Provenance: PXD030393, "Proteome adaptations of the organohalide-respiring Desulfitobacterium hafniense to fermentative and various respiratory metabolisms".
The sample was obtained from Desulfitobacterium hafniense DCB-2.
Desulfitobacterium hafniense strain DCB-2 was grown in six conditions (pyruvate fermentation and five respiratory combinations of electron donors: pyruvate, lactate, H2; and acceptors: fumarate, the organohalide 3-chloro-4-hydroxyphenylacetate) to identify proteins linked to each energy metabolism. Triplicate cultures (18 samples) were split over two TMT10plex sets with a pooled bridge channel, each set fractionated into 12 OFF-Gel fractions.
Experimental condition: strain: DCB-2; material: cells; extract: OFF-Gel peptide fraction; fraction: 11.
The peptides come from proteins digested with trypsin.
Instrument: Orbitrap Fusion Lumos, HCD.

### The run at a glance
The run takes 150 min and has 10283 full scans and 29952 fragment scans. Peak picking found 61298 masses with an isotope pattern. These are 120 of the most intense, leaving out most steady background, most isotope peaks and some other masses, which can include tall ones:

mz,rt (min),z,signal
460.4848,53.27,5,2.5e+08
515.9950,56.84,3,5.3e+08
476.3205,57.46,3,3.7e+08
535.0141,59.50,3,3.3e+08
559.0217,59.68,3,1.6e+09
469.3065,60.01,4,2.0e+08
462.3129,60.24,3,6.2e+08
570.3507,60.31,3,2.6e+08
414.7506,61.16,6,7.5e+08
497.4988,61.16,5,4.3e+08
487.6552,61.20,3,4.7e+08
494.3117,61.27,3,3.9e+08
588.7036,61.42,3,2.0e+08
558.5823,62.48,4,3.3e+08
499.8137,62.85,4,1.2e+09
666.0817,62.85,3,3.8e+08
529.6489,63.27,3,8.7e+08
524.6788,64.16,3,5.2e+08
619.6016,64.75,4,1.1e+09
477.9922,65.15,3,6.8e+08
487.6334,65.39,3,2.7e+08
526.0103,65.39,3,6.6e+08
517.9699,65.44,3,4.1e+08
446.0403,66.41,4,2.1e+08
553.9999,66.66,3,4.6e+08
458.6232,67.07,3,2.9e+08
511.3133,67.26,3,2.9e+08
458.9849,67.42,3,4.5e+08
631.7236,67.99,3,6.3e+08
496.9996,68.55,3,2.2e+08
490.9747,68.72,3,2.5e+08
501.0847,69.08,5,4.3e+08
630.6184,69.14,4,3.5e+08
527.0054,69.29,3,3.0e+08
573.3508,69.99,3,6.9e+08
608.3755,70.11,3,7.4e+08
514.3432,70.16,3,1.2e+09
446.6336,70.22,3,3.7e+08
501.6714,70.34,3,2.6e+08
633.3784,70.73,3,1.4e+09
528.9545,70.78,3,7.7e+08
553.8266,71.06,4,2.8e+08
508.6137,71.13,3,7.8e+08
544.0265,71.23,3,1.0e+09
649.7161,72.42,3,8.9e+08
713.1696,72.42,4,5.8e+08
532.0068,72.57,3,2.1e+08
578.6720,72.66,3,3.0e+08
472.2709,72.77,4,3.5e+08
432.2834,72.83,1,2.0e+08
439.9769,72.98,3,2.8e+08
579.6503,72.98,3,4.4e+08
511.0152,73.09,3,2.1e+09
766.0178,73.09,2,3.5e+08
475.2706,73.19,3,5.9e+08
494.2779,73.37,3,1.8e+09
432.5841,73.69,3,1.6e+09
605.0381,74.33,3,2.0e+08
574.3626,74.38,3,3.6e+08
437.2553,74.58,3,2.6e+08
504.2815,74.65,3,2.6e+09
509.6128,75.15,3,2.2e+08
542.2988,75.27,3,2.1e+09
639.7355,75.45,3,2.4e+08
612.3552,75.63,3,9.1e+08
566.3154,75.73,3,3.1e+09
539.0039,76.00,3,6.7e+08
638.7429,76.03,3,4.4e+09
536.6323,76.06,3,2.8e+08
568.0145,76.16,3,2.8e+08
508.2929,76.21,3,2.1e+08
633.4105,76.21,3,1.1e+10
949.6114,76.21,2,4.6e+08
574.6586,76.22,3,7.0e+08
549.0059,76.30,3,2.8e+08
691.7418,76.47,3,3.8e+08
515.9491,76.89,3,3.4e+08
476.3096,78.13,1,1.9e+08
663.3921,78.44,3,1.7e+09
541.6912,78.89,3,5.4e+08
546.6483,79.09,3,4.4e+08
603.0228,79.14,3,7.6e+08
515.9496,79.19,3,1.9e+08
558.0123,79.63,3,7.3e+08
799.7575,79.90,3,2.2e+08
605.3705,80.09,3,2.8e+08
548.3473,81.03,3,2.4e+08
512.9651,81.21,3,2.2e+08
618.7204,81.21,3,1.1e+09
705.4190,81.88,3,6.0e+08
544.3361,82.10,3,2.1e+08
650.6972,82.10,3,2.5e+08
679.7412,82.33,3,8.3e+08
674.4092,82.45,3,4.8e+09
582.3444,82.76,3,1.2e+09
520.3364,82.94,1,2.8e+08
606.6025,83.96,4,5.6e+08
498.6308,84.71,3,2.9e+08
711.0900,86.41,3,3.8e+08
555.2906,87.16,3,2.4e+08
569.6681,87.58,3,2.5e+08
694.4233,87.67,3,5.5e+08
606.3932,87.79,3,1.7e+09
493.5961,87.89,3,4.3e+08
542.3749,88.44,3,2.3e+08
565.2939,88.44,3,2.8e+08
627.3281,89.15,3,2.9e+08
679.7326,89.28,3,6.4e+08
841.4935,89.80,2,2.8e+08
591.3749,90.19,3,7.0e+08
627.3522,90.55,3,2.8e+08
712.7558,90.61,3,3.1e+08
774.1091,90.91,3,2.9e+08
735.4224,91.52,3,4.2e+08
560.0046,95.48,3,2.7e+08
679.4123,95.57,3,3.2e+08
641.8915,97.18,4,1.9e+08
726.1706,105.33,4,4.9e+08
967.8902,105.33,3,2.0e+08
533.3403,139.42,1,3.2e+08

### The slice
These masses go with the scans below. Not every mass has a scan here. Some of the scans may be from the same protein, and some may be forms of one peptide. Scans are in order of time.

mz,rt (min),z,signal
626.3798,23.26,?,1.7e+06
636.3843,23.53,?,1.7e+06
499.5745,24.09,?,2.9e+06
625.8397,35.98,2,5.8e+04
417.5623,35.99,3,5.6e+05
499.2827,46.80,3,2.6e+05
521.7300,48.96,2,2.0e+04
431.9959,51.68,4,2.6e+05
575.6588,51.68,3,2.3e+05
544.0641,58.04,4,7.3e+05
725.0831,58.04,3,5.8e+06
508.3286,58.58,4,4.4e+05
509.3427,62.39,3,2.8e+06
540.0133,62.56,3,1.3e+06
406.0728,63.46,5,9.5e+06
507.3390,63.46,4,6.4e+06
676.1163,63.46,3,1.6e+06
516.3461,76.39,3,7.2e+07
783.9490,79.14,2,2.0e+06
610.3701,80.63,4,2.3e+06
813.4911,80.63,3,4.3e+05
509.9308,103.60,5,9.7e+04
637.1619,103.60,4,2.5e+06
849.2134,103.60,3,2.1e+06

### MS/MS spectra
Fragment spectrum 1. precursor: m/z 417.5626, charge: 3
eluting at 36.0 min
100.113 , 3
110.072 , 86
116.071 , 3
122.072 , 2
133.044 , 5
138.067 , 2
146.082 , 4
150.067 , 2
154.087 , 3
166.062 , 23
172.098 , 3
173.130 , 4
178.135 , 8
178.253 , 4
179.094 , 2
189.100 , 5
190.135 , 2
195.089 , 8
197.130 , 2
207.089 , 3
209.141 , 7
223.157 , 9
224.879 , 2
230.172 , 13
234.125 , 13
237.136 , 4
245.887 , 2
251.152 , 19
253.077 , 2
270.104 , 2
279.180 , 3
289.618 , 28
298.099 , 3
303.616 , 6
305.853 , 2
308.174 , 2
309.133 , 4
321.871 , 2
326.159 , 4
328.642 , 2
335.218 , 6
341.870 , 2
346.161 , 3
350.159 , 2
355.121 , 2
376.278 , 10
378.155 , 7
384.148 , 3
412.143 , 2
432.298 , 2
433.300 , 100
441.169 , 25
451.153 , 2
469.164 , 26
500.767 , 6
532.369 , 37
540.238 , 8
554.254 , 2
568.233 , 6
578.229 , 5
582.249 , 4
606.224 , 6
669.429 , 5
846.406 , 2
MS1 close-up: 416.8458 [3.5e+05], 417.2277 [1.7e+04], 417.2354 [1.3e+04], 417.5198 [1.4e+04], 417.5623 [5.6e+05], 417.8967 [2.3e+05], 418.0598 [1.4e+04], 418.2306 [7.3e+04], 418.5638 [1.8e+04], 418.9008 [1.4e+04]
Explained peaks:
- y1, 376.28
- y2, 433.30
- y3, 532.37
- y4, 669.43
- y4^2, 335.22
- y8^2, 500.77
- b2, 251.15
- b3, 308.17
- b6, 582.25
- a2, 223.16
- a6, 554.25
- int HG, 195.09
- int HV-CO, 209.14
- int HV, 237.14
- int C[Carbamidomethyl]H-CO, 270.10
- int C[Carbamidomethyl]H, 298.10
- int HGGG, 309.13
- int GC[Carbamidomethyl]H, 355.12
- int GGC[Carbamidomethyl]H, 412.14
- immonium H, 110.07
- immonium C(cam), 133.04
- intact tag, 230.17
ID: IHGGGC[Carbamidomethyl]HVGK[TMT6plex], probability 99%
Source protein: UvrB/UvrC protein (Dhaf_0387, B8G1T1)

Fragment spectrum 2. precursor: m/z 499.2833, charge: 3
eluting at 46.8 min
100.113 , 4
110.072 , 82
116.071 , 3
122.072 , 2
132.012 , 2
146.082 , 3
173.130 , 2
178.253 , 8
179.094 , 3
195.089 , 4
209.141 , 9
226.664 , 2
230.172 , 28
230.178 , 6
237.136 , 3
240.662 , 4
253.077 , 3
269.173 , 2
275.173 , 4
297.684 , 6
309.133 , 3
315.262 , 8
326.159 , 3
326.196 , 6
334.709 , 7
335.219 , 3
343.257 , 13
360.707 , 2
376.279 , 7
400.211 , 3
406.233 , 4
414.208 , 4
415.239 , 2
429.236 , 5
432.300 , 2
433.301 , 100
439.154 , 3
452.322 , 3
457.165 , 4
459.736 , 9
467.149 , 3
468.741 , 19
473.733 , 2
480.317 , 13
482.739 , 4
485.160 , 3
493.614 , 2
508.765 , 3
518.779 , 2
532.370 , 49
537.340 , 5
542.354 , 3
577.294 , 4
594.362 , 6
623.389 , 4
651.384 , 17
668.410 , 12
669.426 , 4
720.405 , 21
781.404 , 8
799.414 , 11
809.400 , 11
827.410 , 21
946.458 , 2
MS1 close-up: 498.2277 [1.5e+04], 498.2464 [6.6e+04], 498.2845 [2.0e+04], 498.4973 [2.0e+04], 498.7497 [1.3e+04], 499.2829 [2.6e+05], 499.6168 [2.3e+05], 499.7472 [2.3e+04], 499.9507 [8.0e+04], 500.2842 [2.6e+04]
Explained peaks: none
ID: none found

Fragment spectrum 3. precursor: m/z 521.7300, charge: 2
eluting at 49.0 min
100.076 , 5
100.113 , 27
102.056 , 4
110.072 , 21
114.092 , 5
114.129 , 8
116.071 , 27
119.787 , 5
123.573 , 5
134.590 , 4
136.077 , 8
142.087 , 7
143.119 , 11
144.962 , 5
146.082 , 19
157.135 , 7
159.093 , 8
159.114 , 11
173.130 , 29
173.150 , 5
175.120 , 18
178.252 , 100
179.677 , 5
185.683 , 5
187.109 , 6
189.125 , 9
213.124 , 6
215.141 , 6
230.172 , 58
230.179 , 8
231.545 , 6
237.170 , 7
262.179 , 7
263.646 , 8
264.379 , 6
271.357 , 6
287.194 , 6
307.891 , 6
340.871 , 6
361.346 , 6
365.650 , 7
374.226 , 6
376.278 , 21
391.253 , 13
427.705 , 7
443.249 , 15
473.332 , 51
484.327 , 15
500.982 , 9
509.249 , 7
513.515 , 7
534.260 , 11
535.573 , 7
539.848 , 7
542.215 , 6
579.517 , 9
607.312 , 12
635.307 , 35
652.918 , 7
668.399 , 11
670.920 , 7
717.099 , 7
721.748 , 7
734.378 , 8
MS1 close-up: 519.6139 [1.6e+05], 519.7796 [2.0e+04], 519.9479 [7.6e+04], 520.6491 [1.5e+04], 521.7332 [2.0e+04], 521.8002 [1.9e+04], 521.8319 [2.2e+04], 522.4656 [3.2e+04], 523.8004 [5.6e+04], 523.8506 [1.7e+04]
Explained peaks: none
ID: unknown

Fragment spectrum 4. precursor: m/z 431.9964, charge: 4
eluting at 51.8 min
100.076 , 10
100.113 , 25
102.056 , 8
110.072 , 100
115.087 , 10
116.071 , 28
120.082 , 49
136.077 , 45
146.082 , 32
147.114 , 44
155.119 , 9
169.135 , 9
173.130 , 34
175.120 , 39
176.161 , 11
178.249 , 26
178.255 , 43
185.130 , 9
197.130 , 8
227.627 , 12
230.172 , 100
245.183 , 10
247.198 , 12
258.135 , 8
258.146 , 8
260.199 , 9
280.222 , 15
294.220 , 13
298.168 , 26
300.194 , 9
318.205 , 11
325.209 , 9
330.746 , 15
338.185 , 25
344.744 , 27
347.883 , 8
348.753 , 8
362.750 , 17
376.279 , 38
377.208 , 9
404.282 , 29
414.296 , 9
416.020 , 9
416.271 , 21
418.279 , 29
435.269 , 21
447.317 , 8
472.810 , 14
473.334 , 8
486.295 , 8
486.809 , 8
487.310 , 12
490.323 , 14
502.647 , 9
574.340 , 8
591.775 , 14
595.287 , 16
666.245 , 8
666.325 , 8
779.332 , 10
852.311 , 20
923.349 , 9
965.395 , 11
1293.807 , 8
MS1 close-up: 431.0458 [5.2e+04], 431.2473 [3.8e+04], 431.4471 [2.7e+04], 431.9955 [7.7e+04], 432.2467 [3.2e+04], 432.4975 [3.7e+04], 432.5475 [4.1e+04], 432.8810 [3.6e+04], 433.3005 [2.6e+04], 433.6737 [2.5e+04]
Explained peaks:
- y1, 175.12
- y2, 338.19
- y4, 595.29
- y5, 666.33
- b1^2, 294.22
- b2^2, 344.74
- b3^2, 418.28
- b4^2, 486.81
- immonium E, 102.06
- immonium H, 110.07
- immonium F, 120.08
- immonium Y, 136.08
- intact tag, 230.17
ID: [TMT6plex]-K[TMT6plex]TFHSAQEYR, probability 95%
Source protein: Putative anti-sigma regulatory factor, serine/threonine protein kinase (Dhaf_4432, B8FVN5)

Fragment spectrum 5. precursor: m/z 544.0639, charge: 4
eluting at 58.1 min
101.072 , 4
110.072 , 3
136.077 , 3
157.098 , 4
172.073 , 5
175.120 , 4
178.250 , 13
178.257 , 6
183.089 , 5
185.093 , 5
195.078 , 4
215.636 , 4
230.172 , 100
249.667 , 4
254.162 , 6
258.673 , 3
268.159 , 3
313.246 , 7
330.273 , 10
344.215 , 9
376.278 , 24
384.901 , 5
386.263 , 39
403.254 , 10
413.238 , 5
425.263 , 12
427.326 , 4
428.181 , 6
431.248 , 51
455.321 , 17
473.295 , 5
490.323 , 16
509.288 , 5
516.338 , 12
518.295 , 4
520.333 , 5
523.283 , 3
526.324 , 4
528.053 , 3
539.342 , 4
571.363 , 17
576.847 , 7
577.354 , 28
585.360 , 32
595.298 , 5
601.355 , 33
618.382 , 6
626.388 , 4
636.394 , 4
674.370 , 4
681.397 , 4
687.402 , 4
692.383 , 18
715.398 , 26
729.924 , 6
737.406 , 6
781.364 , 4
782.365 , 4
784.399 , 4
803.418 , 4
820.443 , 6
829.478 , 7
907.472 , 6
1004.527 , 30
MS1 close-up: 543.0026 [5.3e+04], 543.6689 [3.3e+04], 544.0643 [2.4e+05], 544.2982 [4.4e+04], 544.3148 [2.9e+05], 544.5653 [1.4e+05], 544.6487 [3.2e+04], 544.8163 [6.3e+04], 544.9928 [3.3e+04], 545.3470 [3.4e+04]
Explained peaks:
- y1, 376.28
- y2, 490.32
- y3, 577.35
- y4, 692.38
- y5, 820.44
- y6, 907.47
- y7, 1004.53
- y8^2, 681.40
- y9^2, 729.92
- b1, 344.22
- b2, 431.25
- b4, 601.36
- b5, 715.40
- b7^2, 585.36
- y2-NH3, 473.30
- y4-H2O, 674.37
- y5-NH3, 803.42
- b2-H2O, 413.24
- b3-H2O, 526.32
- b7-NH3^2, 576.85
- a2, 403.25
- a3, 516.34
- a5, 687.40
- int PS-CO, 157.10
- int GN, 172.07
- int PS, 185.09
- int PK[TMT6plex]-CO, 427.33
- int PSQD, 428.18
- int PK[TMT6plex], 455.32
- int GNPK[TMT6plex], 626.39
- immonium Q, 101.07
- intact tag, 230.17
ID: [TMT6plex]-NSIGNPK[TMT6plex]PSQDSNK[TMT6plex], probability 99%
Source protein: RsgI N-terminal anti-sigma domain-containing protein (Dhaf_4760, B8FZ03)

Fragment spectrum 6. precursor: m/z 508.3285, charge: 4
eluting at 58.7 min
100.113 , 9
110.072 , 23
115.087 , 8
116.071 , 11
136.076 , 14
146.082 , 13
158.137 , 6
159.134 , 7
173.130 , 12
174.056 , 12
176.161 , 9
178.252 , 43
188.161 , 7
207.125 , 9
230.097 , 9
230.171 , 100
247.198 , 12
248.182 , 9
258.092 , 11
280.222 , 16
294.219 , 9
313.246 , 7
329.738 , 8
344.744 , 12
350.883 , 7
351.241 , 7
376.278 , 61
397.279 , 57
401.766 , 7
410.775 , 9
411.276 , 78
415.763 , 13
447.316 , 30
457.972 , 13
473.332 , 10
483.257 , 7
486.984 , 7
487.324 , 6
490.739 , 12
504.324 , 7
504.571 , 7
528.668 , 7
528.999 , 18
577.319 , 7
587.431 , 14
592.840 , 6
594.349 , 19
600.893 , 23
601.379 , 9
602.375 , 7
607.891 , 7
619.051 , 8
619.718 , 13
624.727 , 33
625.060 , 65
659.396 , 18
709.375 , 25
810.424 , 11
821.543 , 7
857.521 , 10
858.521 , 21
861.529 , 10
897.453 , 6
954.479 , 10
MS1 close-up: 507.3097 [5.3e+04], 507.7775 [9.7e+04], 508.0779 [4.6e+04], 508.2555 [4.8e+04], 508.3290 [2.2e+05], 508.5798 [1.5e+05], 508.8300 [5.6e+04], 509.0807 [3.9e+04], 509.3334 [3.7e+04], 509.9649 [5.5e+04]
Explained peaks:
- y1, 376.28
- y2, 447.32
- y4, 659.40
- b1, 587.43
- b1^2, 294.22
- b2^2, 329.74
- b6^3, 457.97
- b8^3, 528.67
- intact tag, 230.17
ID: [TMT6plex]-K[TMT6plex]AIK[TMT6plex]ENPDAK[TMT6plex], probability 60%
Source protein: Orn/Lys/Arg decarboxylase major region (Dhaf_0181, B8FZG6), if the peptide is right

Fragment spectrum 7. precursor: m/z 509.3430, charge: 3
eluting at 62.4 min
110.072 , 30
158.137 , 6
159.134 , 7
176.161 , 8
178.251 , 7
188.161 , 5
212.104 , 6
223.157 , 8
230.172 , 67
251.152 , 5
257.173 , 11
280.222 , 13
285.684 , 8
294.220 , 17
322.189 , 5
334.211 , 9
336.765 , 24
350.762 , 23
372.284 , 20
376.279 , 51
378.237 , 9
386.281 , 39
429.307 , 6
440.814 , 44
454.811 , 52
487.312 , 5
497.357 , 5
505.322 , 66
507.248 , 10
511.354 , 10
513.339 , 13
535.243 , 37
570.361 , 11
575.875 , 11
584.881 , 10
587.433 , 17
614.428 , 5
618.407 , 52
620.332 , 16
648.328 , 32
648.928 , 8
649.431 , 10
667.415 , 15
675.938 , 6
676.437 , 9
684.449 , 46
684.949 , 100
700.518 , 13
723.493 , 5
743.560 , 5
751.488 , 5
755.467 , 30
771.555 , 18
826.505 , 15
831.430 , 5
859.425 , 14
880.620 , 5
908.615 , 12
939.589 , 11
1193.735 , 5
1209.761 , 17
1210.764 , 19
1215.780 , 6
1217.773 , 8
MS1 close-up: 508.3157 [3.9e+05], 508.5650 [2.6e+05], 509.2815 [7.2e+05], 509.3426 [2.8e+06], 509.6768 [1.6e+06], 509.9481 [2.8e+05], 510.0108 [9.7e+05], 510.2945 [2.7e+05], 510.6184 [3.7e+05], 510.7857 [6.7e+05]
Explained peaks:
- y1, 376.28
- y2, 505.32
- y3, 618.41
- y4, 755.47
- y4^2, 378.24
- y5, 826.51
- y6, 939.59
- b1, 587.43
- b1^2, 294.22
- b2, 700.52
- b2^2, 350.76
- b3, 771.56
- b3^2, 386.28
- b4, 908.62
- b4^2, 454.81
- b5^2, 511.35
- b6^2, 575.88
- y2-H2O, 487.31
- a3, 743.56
- a4, 880.62
- int HI-CO, 223.16
- int HI, 251.15
- int LAH, 322.19
- immonium H, 110.07
- intact tag, 230.17
ID: [TMT6plex]-K[TMT6plex]LAHIEK[TMT6plex], probability 99%
Source protein: endopeptidase La (Dhaf_4930, B8G0I8)

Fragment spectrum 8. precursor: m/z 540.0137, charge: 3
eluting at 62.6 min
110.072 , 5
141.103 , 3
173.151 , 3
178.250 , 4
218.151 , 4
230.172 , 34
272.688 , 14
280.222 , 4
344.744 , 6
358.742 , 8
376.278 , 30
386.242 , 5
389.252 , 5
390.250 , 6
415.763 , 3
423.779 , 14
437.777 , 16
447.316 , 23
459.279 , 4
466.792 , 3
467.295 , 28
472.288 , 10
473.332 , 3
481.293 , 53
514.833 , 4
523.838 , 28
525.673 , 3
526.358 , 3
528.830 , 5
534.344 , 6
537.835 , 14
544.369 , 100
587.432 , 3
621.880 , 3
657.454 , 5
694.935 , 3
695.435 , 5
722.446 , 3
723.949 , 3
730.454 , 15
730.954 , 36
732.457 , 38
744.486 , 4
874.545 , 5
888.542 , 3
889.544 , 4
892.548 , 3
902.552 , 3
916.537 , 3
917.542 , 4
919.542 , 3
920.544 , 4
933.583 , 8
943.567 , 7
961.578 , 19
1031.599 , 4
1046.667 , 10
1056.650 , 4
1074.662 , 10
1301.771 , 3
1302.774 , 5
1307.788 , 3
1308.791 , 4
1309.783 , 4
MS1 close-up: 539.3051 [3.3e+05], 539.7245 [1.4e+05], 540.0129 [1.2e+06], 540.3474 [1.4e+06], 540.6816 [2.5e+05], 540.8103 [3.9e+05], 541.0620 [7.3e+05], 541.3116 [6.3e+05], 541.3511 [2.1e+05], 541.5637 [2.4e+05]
Explained peaks:
- y1, 376.28
- y2, 447.32
- y3, 544.37
- y3^2, 272.69
- y4, 657.45
- y5, 744.49
- y7, 902.55
- y8, 1031.60
- b1, 587.43
- b2^2, 358.74
- b4, 874.55
- b4^2, 437.78
- b5, 961.58
- b5^2, 481.29
- b6, 1074.66
- b6^2, 537.84
- b8^2, 621.88
- y3-H2O, 526.36
- b5-H2O, 943.57
- b5-H2O^2, 472.29
- b6-H2O, 1056.65
- b6-H2O^2, 528.83
- a5, 933.58
- a6, 1046.67
- intact tag, 230.17
ID: [TMT6plex]-K[TMT6plex]EGTSIPAK[TMT6plex], probability 99%
Source protein: Stage 0 sporulation protein A homolog (Dhaf_1561, B8FP86)

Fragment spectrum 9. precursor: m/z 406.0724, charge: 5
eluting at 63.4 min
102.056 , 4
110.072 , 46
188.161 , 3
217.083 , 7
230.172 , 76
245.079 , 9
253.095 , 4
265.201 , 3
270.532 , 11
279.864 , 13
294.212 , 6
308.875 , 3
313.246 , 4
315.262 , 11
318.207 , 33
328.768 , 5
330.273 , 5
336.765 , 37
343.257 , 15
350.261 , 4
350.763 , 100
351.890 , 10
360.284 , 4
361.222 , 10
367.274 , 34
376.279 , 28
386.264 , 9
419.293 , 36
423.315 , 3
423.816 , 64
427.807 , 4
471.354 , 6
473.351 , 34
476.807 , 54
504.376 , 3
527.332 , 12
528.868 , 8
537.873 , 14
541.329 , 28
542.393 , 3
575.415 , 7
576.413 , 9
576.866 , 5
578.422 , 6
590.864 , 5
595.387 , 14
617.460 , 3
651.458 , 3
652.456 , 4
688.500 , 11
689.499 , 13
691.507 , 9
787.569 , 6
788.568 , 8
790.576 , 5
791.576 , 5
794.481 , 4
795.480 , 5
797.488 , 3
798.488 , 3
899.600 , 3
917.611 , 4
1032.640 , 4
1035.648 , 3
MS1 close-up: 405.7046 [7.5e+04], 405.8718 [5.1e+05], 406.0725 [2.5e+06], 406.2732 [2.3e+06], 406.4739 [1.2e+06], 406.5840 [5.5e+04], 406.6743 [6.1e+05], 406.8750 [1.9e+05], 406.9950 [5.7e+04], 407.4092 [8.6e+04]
Explained peaks:
- y1, 376.28
- y2^2, 367.27
- y3^2, 423.82
- y4^2, 473.35
- y5^2, 537.87
- y6^2, 595.39
- b1, 343.26
- b2^2, 350.76
- b3^2, 419.29
- b3^3, 279.86
- b4^2, 476.81
- b4^3, 318.21
- b5^2, 541.33
- b5^3, 361.22
- b6^2, 590.86
- y5-H2O^2, 528.87
- a1, 315.26
- int DE-CO, 217.08
- int DE, 245.08
- int HD, 253.10
- int LK[TMT6plex], 471.35
- immonium E, 102.06
- immonium H, 110.07
- intact tag, 230.17
ID: [TMT6plex]-IK[TMT6plex]HDEVLK[TMT6plex]K[TMT6plex], probability 99%
Source protein: Peptidase M16 domain protein (Dhaf_3667, B8FQZ7)

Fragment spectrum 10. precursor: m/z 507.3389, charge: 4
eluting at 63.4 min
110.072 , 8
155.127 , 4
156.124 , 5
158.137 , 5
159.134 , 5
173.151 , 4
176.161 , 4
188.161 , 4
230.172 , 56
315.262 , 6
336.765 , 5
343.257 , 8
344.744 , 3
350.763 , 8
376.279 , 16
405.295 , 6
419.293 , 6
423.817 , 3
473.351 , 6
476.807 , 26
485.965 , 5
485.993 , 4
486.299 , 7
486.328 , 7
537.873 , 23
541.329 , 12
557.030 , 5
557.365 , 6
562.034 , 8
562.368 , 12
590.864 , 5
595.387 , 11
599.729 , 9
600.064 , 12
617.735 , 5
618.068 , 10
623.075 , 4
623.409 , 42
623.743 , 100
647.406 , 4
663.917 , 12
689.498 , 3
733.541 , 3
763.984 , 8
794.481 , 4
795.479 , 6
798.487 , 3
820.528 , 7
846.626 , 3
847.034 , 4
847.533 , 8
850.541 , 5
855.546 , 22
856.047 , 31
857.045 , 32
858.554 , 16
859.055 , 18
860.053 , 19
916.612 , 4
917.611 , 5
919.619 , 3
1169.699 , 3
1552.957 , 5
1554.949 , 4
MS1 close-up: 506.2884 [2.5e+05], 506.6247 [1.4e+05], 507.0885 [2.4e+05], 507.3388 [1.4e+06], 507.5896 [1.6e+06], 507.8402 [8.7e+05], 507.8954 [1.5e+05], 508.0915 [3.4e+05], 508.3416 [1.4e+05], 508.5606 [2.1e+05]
Same neutral mass as scan 9, at another charge and at about the same time. The peaks in common include that scan's b4^2, b5^2, b6^2, y1, y3^2, y4^2, y5^2 and y6^2.
Explained peaks:
- y1, 376.28
- y2, 733.54
- y3, 846.63
- y3^2, 423.82
- y4^2, 473.35
- y5^2, 537.87
- y6^2, 595.39
- y7^2, 663.92
- y8^3, 562.03
- b1, 343.26
- b2^2, 350.76
- b3^2, 419.29
- b4^2, 476.81
- b5^2, 541.33
- b6^2, 590.86
- b7^2, 647.41
- a1, 315.26
- immonium H, 110.07
- intact tag, 230.17
- y8^3+i, 562.37
ID: [TMT6plex]-IK[TMT6plex]HDEVLK[TMT6plex]K[TMT6plex], probability 99%
Source protein: Peptidase M16 domain protein (Dhaf_3667, B8FQZ7)

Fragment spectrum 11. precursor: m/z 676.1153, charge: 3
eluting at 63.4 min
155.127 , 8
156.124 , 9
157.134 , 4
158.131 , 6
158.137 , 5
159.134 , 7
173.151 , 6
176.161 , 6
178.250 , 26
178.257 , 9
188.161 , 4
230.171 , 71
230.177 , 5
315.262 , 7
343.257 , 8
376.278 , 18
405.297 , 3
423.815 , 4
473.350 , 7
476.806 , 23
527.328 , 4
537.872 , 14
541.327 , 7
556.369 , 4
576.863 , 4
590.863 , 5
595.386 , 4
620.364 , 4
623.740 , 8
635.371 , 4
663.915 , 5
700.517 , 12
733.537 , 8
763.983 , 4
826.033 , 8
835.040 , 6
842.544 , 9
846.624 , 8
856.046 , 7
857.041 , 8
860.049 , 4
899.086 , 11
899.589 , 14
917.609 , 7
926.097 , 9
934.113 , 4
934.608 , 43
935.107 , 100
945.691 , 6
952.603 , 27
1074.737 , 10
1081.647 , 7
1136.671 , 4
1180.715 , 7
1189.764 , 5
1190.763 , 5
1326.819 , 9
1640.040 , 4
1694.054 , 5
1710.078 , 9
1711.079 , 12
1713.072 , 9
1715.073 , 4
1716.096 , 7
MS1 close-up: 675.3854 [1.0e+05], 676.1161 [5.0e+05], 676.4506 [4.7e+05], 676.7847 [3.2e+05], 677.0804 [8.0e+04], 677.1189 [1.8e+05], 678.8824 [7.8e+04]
Same neutral mass as scan 9, in a different charge state and at about the same time. Shared peaks include scan 9's b4^2, b5^2, b6^2, y1, y3^2, y4^2, y5^2 and y6^2.
Explained peaks:
- y1, 376.28
- y2, 733.54
- y3, 846.62
- y3^2, 423.82
- y4, 945.69
- y4^2, 473.35
- y5, 1074.74
- y5^2, 537.87
- y6, 1189.76
- y6^2, 595.39
- y7, 1326.82
- y7^2, 663.92
- y8^2, 842.54
- b1, 343.26
- b2, 700.52
- b4, 952.60
- b4^2, 476.81
- b5, 1081.65
- b5^2, 541.33
- b6, 1180.72
- b6^2, 590.86
- b8^2, 826.03
- a1, 315.26
- intact tag, 230.17
- y6+i, 1190.76
ID: [TMT6plex]-IK[TMT6plex]HDEVLK[TMT6plex]K[TMT6plex], probability 99%
Source protein: Peptidase M16 domain protein (Dhaf_3667, B8FQZ7)

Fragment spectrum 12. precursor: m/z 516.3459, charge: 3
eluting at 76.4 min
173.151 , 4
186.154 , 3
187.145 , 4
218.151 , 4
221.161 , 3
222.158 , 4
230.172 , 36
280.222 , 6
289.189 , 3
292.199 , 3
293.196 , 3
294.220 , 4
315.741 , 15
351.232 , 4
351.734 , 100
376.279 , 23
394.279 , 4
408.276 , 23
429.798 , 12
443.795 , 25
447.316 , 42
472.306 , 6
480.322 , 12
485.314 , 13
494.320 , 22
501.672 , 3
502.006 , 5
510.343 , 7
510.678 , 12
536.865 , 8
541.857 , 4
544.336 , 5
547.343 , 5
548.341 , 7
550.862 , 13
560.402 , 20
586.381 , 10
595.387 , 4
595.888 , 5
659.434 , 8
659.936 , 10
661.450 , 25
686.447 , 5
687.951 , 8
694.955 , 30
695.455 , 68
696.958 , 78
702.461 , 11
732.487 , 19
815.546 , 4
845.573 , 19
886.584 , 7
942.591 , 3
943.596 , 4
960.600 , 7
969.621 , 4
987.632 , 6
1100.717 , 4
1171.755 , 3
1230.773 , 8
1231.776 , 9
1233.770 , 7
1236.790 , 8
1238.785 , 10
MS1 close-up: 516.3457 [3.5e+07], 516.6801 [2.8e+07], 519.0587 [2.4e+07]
Explained peaks:
- y1, 376.28
- y2, 447.32
- y3, 560.40
- y4, 661.45
- y5, 732.49
- y6, 845.57
- y7, 960.60
- b1^2, 294.22
- b2, 702.46
- b2^2, 351.73
- b3, 815.55
- b3^2, 408.28
- b4, 886.58
- b4^2, 443.80
- b5, 987.63
- b5^2, 494.32
- b6, 1100.72
- b6^2, 550.86
- b7, 1171.76
- b7^2, 586.38
- y7-H2O, 942.59
- b5-H2O, 969.62
- b5-H2O^2, 485.31
- b6-H2O^2, 541.86
- p-H2O^3, 510.34
- intact tag, 230.17
ID: [TMT6plex]-K[TMT6plex]DLATLAK[TMT6plex], probability 99%
Source protein: Rubrerythrin (Dhaf_4567, B8FWS0)

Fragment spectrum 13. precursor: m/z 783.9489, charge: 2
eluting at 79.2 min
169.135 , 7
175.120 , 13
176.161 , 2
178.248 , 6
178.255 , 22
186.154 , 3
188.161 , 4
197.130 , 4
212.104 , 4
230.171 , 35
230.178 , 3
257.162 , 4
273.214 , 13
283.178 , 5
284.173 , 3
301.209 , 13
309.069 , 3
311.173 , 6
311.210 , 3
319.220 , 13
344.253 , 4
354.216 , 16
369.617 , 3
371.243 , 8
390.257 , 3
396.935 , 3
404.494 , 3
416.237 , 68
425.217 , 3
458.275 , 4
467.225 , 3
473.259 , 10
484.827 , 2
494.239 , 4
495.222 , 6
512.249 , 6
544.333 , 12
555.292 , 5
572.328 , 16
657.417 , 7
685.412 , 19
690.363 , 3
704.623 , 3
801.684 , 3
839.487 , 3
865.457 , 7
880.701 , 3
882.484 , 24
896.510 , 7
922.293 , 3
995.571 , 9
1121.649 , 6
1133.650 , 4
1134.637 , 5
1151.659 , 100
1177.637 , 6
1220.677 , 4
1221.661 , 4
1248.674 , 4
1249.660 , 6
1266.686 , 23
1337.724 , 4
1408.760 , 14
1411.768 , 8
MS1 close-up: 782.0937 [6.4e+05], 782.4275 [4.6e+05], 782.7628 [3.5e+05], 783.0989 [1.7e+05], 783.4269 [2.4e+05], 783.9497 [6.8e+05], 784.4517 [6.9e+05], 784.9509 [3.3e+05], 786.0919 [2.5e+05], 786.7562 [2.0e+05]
Explained peaks:
- y1, 175.12
- y3, 371.24
- y4, 458.28
- y9, 882.48
- y12, 1151.66
- y13, 1266.69
- b1, 301.21
- b2, 416.24
- b3, 473.26
- b4, 572.33
- b5, 685.41
- b7, 839.49
- b8, 896.51
- b9, 995.57
- y2-NH3, 257.16
- y3-NH3, 354.22
- y9-NH3, 865.46
- y12-H2O, 1133.65
- y12-NH3, 1134.64
- y13-H2O, 1248.67
- y13-NH3, 1249.66
- a1, 273.21
- a4, 544.33
- a5, 657.42
- int PV-CO, 169.14
- int PV, 197.13
- int PGG, 212.10
- int PGGV, 311.17
- int PGGVN, 425.22
- int PGGVNS, 512.25
- intact tag, 230.17
ID: [TMT6plex]-AN[Deamidated]GVLPGGVNSPVR, probability 99%
Source protein: Glutamate-1-semialdehyde 2,1-aminomutase (hemL, B8G2L6)

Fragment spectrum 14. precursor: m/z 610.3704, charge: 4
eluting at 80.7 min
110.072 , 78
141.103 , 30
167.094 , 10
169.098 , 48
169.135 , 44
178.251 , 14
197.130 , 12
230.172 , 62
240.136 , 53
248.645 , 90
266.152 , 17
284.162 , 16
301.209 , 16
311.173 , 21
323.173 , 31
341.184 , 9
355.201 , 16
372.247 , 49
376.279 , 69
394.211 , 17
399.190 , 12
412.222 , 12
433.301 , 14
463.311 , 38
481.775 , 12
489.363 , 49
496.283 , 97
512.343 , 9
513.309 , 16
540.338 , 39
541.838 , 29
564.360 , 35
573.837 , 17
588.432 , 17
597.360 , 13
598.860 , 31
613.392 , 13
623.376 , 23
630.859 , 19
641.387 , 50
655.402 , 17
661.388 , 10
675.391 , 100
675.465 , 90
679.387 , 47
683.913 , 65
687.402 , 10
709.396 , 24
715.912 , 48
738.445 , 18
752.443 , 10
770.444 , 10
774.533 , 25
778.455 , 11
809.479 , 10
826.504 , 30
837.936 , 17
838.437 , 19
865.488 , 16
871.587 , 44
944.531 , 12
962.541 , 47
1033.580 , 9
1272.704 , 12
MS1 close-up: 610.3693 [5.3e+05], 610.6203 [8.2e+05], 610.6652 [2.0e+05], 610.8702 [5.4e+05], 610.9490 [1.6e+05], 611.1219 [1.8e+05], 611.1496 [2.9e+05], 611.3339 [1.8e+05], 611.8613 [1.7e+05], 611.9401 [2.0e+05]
Explained peaks:
- y1, 376.28
- y2, 489.36
- y3, 588.43
- y4, 675.47
- y5, 774.53
- y6, 871.59
- y13^2, 809.48
- b6^2, 573.84
- b7^2, 630.86
- b8^2, 687.40
- b9^2, 715.91
- y12-NH3^2, 752.44
- int PVS-H2O, 266.15
- int PVS, 284.16
- immonium H, 110.07
- intact tag, 230.17
ID: [TMT6plex]-SM[Oxidation]K[TMT6plex]PLDNLGHPVSVIK[TMT6plex], probability 90% or [TMT6plex]-SMK[TMT6plex]P[Oxidation]LDNLGHPVSVIK[TMT6plex], probability 5%
Source protein: Orn/Lys/Arg decarboxylase major region (Dhaf_0181, B8FZG6)

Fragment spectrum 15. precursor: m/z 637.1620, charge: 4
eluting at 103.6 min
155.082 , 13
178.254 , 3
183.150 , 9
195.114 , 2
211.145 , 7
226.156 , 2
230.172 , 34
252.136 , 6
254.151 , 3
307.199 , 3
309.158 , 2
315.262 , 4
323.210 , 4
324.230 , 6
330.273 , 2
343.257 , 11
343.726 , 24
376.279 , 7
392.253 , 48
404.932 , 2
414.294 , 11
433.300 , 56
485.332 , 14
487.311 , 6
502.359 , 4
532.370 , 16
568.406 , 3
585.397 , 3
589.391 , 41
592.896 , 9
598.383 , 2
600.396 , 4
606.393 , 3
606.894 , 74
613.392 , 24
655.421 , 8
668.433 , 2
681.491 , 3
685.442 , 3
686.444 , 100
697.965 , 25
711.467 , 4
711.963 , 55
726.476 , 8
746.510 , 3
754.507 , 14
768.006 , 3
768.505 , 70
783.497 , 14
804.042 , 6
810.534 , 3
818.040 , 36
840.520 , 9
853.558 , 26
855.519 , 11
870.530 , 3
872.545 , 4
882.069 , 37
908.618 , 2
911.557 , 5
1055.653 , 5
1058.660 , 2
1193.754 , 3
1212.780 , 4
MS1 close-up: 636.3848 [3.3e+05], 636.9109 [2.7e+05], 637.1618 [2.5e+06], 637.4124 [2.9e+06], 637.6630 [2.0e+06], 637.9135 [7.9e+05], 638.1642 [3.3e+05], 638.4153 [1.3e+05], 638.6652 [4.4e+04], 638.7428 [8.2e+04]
Explained peaks:
- y1, 376.28
- y2, 433.30
- y3, 532.37
- y4, 589.39
- y5, 686.44
- y5^2, 343.73
- y6, 783.50
- y6^2, 392.25
- y7, 840.52
- y8, 911.56
- b1, 343.26
- b2, 414.29
- b3, 485.33
- b4, 613.39
- b5, 726.48
- b6, 855.52
- b7, 1212.78
- b7^2, 606.89
- b8^2, 655.42
- b9^2, 711.96
- b10^2, 768.51
- b11^2, 818.04
- b12^2, 853.56
- b13^2, 882.07
- b7-NH3^2, 598.38
- a1, 315.26
- a4, 585.40
- int GP, 155.08
- int PI-CO, 183.15
- int PP, 195.11
- int PI, 211.15
- int GPP, 252.14
- int PGV, 254.15
- int GPPG, 309.16
- int PIL, 324.23
- int EK[TMT6plex], 487.31
- int K[TMT6plex]PI, 568.41
- int LEK[TMT6plex], 600.40
- int K[TMT6plex]PIL, 681.49
- intact tag, 230.17
ID: [TMT6plex]-LAAQLEK[TMT6plex]PILVAGPPGVGK[TMT6plex], probability 99%
Source protein: ATPase associated with various cellular activities AAA_5 (Dhaf_4082, B8FT75)

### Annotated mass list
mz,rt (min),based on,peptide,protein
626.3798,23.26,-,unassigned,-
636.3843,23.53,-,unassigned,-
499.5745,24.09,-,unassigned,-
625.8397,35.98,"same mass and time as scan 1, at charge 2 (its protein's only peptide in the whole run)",IHGGGC[Carbamidomethyl]HVGK[TMT6plex],UvrB/UvrC protein (B8G1T1) (rests on one peptide)
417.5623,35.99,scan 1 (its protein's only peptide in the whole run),IHGGGC[Carbamidomethyl]HVGK[TMT6plex],UvrB/UvrC protein (B8G1T1) (rests on one peptide)
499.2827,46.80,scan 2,unassigned,-
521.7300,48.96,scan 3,unassigned,-
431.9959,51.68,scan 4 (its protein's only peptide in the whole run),[TMT6plex]-K[TMT6plex]TFHSAQEYR,"Putative anti-sigma regulatory factor, serine/threonine protein kinase (B8FVN5) (rests on one peptide)"
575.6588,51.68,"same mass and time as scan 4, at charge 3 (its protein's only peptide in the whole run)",[TMT6plex]-K[TMT6plex]TFHSAQEYR,"Putative anti-sigma regulatory factor, serine/threonine protein kinase (B8FVN5) (rests on one peptide)"
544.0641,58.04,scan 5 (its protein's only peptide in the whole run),[TMT6plex]-NSIGNPK[TMT6plex]PSQDSNK[TMT6plex],RsgI N-terminal anti-sigma domain-containing protein (B8FZ03) (rests on one peptide)
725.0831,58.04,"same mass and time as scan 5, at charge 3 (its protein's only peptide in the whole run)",[TMT6plex]-NSIGNPK[TMT6plex]PSQDSNK[TMT6plex],RsgI N-terminal anti-sigma domain-containing protein (B8FZ03) (rests on one peptide)
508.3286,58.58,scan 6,[TMT6plex]-K[TMT6plex]AIK[TMT6plex]ENPDAK[TMT6plex] (uncertain),"Orn/Lys/Arg decarboxylase major region (B8FZG6), if the peptide is right"
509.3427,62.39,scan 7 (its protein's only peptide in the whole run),[TMT6plex]-K[TMT6plex]LAHIEK[TMT6plex],endopeptidase La (B8G0I8) (rests on one peptide)
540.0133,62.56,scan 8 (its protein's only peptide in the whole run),[TMT6plex]-K[TMT6plex]EGTSIPAK[TMT6plex],Stage 0 sporulation protein A homolog (B8FP86) (rests on one peptide)
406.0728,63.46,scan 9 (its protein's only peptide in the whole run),[TMT6plex]-IK[TMT6plex]HDEVLK[TMT6plex]K[TMT6plex],Peptidase M16 domain protein (B8FQZ7) (rests on one peptide)
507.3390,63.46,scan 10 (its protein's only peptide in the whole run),[TMT6plex]-IK[TMT6plex]HDEVLK[TMT6plex]K[TMT6plex],Peptidase M16 domain protein (B8FQZ7) (rests on one peptide)
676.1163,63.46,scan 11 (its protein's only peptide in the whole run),[TMT6plex]-IK[TMT6plex]HDEVLK[TMT6plex]K[TMT6plex],Peptidase M16 domain protein (B8FQZ7) (rests on one peptide)
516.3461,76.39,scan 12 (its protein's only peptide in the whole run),[TMT6plex]-K[TMT6plex]DLATLAK[TMT6plex],Rubrerythrin (B8FWS0) (rests on one peptide)
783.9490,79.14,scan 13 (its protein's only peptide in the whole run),[TMT6plex]-AN[Deamidated]GVLPGGVNSPVR,hemL (rests on one peptide)
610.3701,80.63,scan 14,[TMT6plex]-SM[Oxidation]K[TMT6plex]PLDNLGHPVSVIK[TMT6plex] (site uncertain),Orn/Lys/Arg decarboxylase major region (B8FZG6)
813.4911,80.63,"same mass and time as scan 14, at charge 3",[TMT6plex]-SM[Oxidation]K[TMT6plex]PLDNLGHPVSVIK[TMT6plex] (site uncertain),Orn/Lys/Arg decarboxylase major region (B8FZG6)
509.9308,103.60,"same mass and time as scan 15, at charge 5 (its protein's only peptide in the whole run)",[TMT6plex]-LAAQLEK[TMT6plex]PILVAGPPGVGK[TMT6plex],ATPase associated with various cellular activities AAA_5 (B8FT75) (rests on one peptide)
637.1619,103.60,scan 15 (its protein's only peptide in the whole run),[TMT6plex]-LAAQLEK[TMT6plex]PILVAGPPGVGK[TMT6plex],ATPase associated with various cellular activities AAA_5 (B8FT75) (rests on one peptide)
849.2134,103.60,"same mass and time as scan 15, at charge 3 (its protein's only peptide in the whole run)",[TMT6plex]-LAAQLEK[TMT6plex]PILVAGPPGVGK[TMT6plex],ATPase associated with various cellular activities AAA_5 (B8FT75) (rests on one peptide)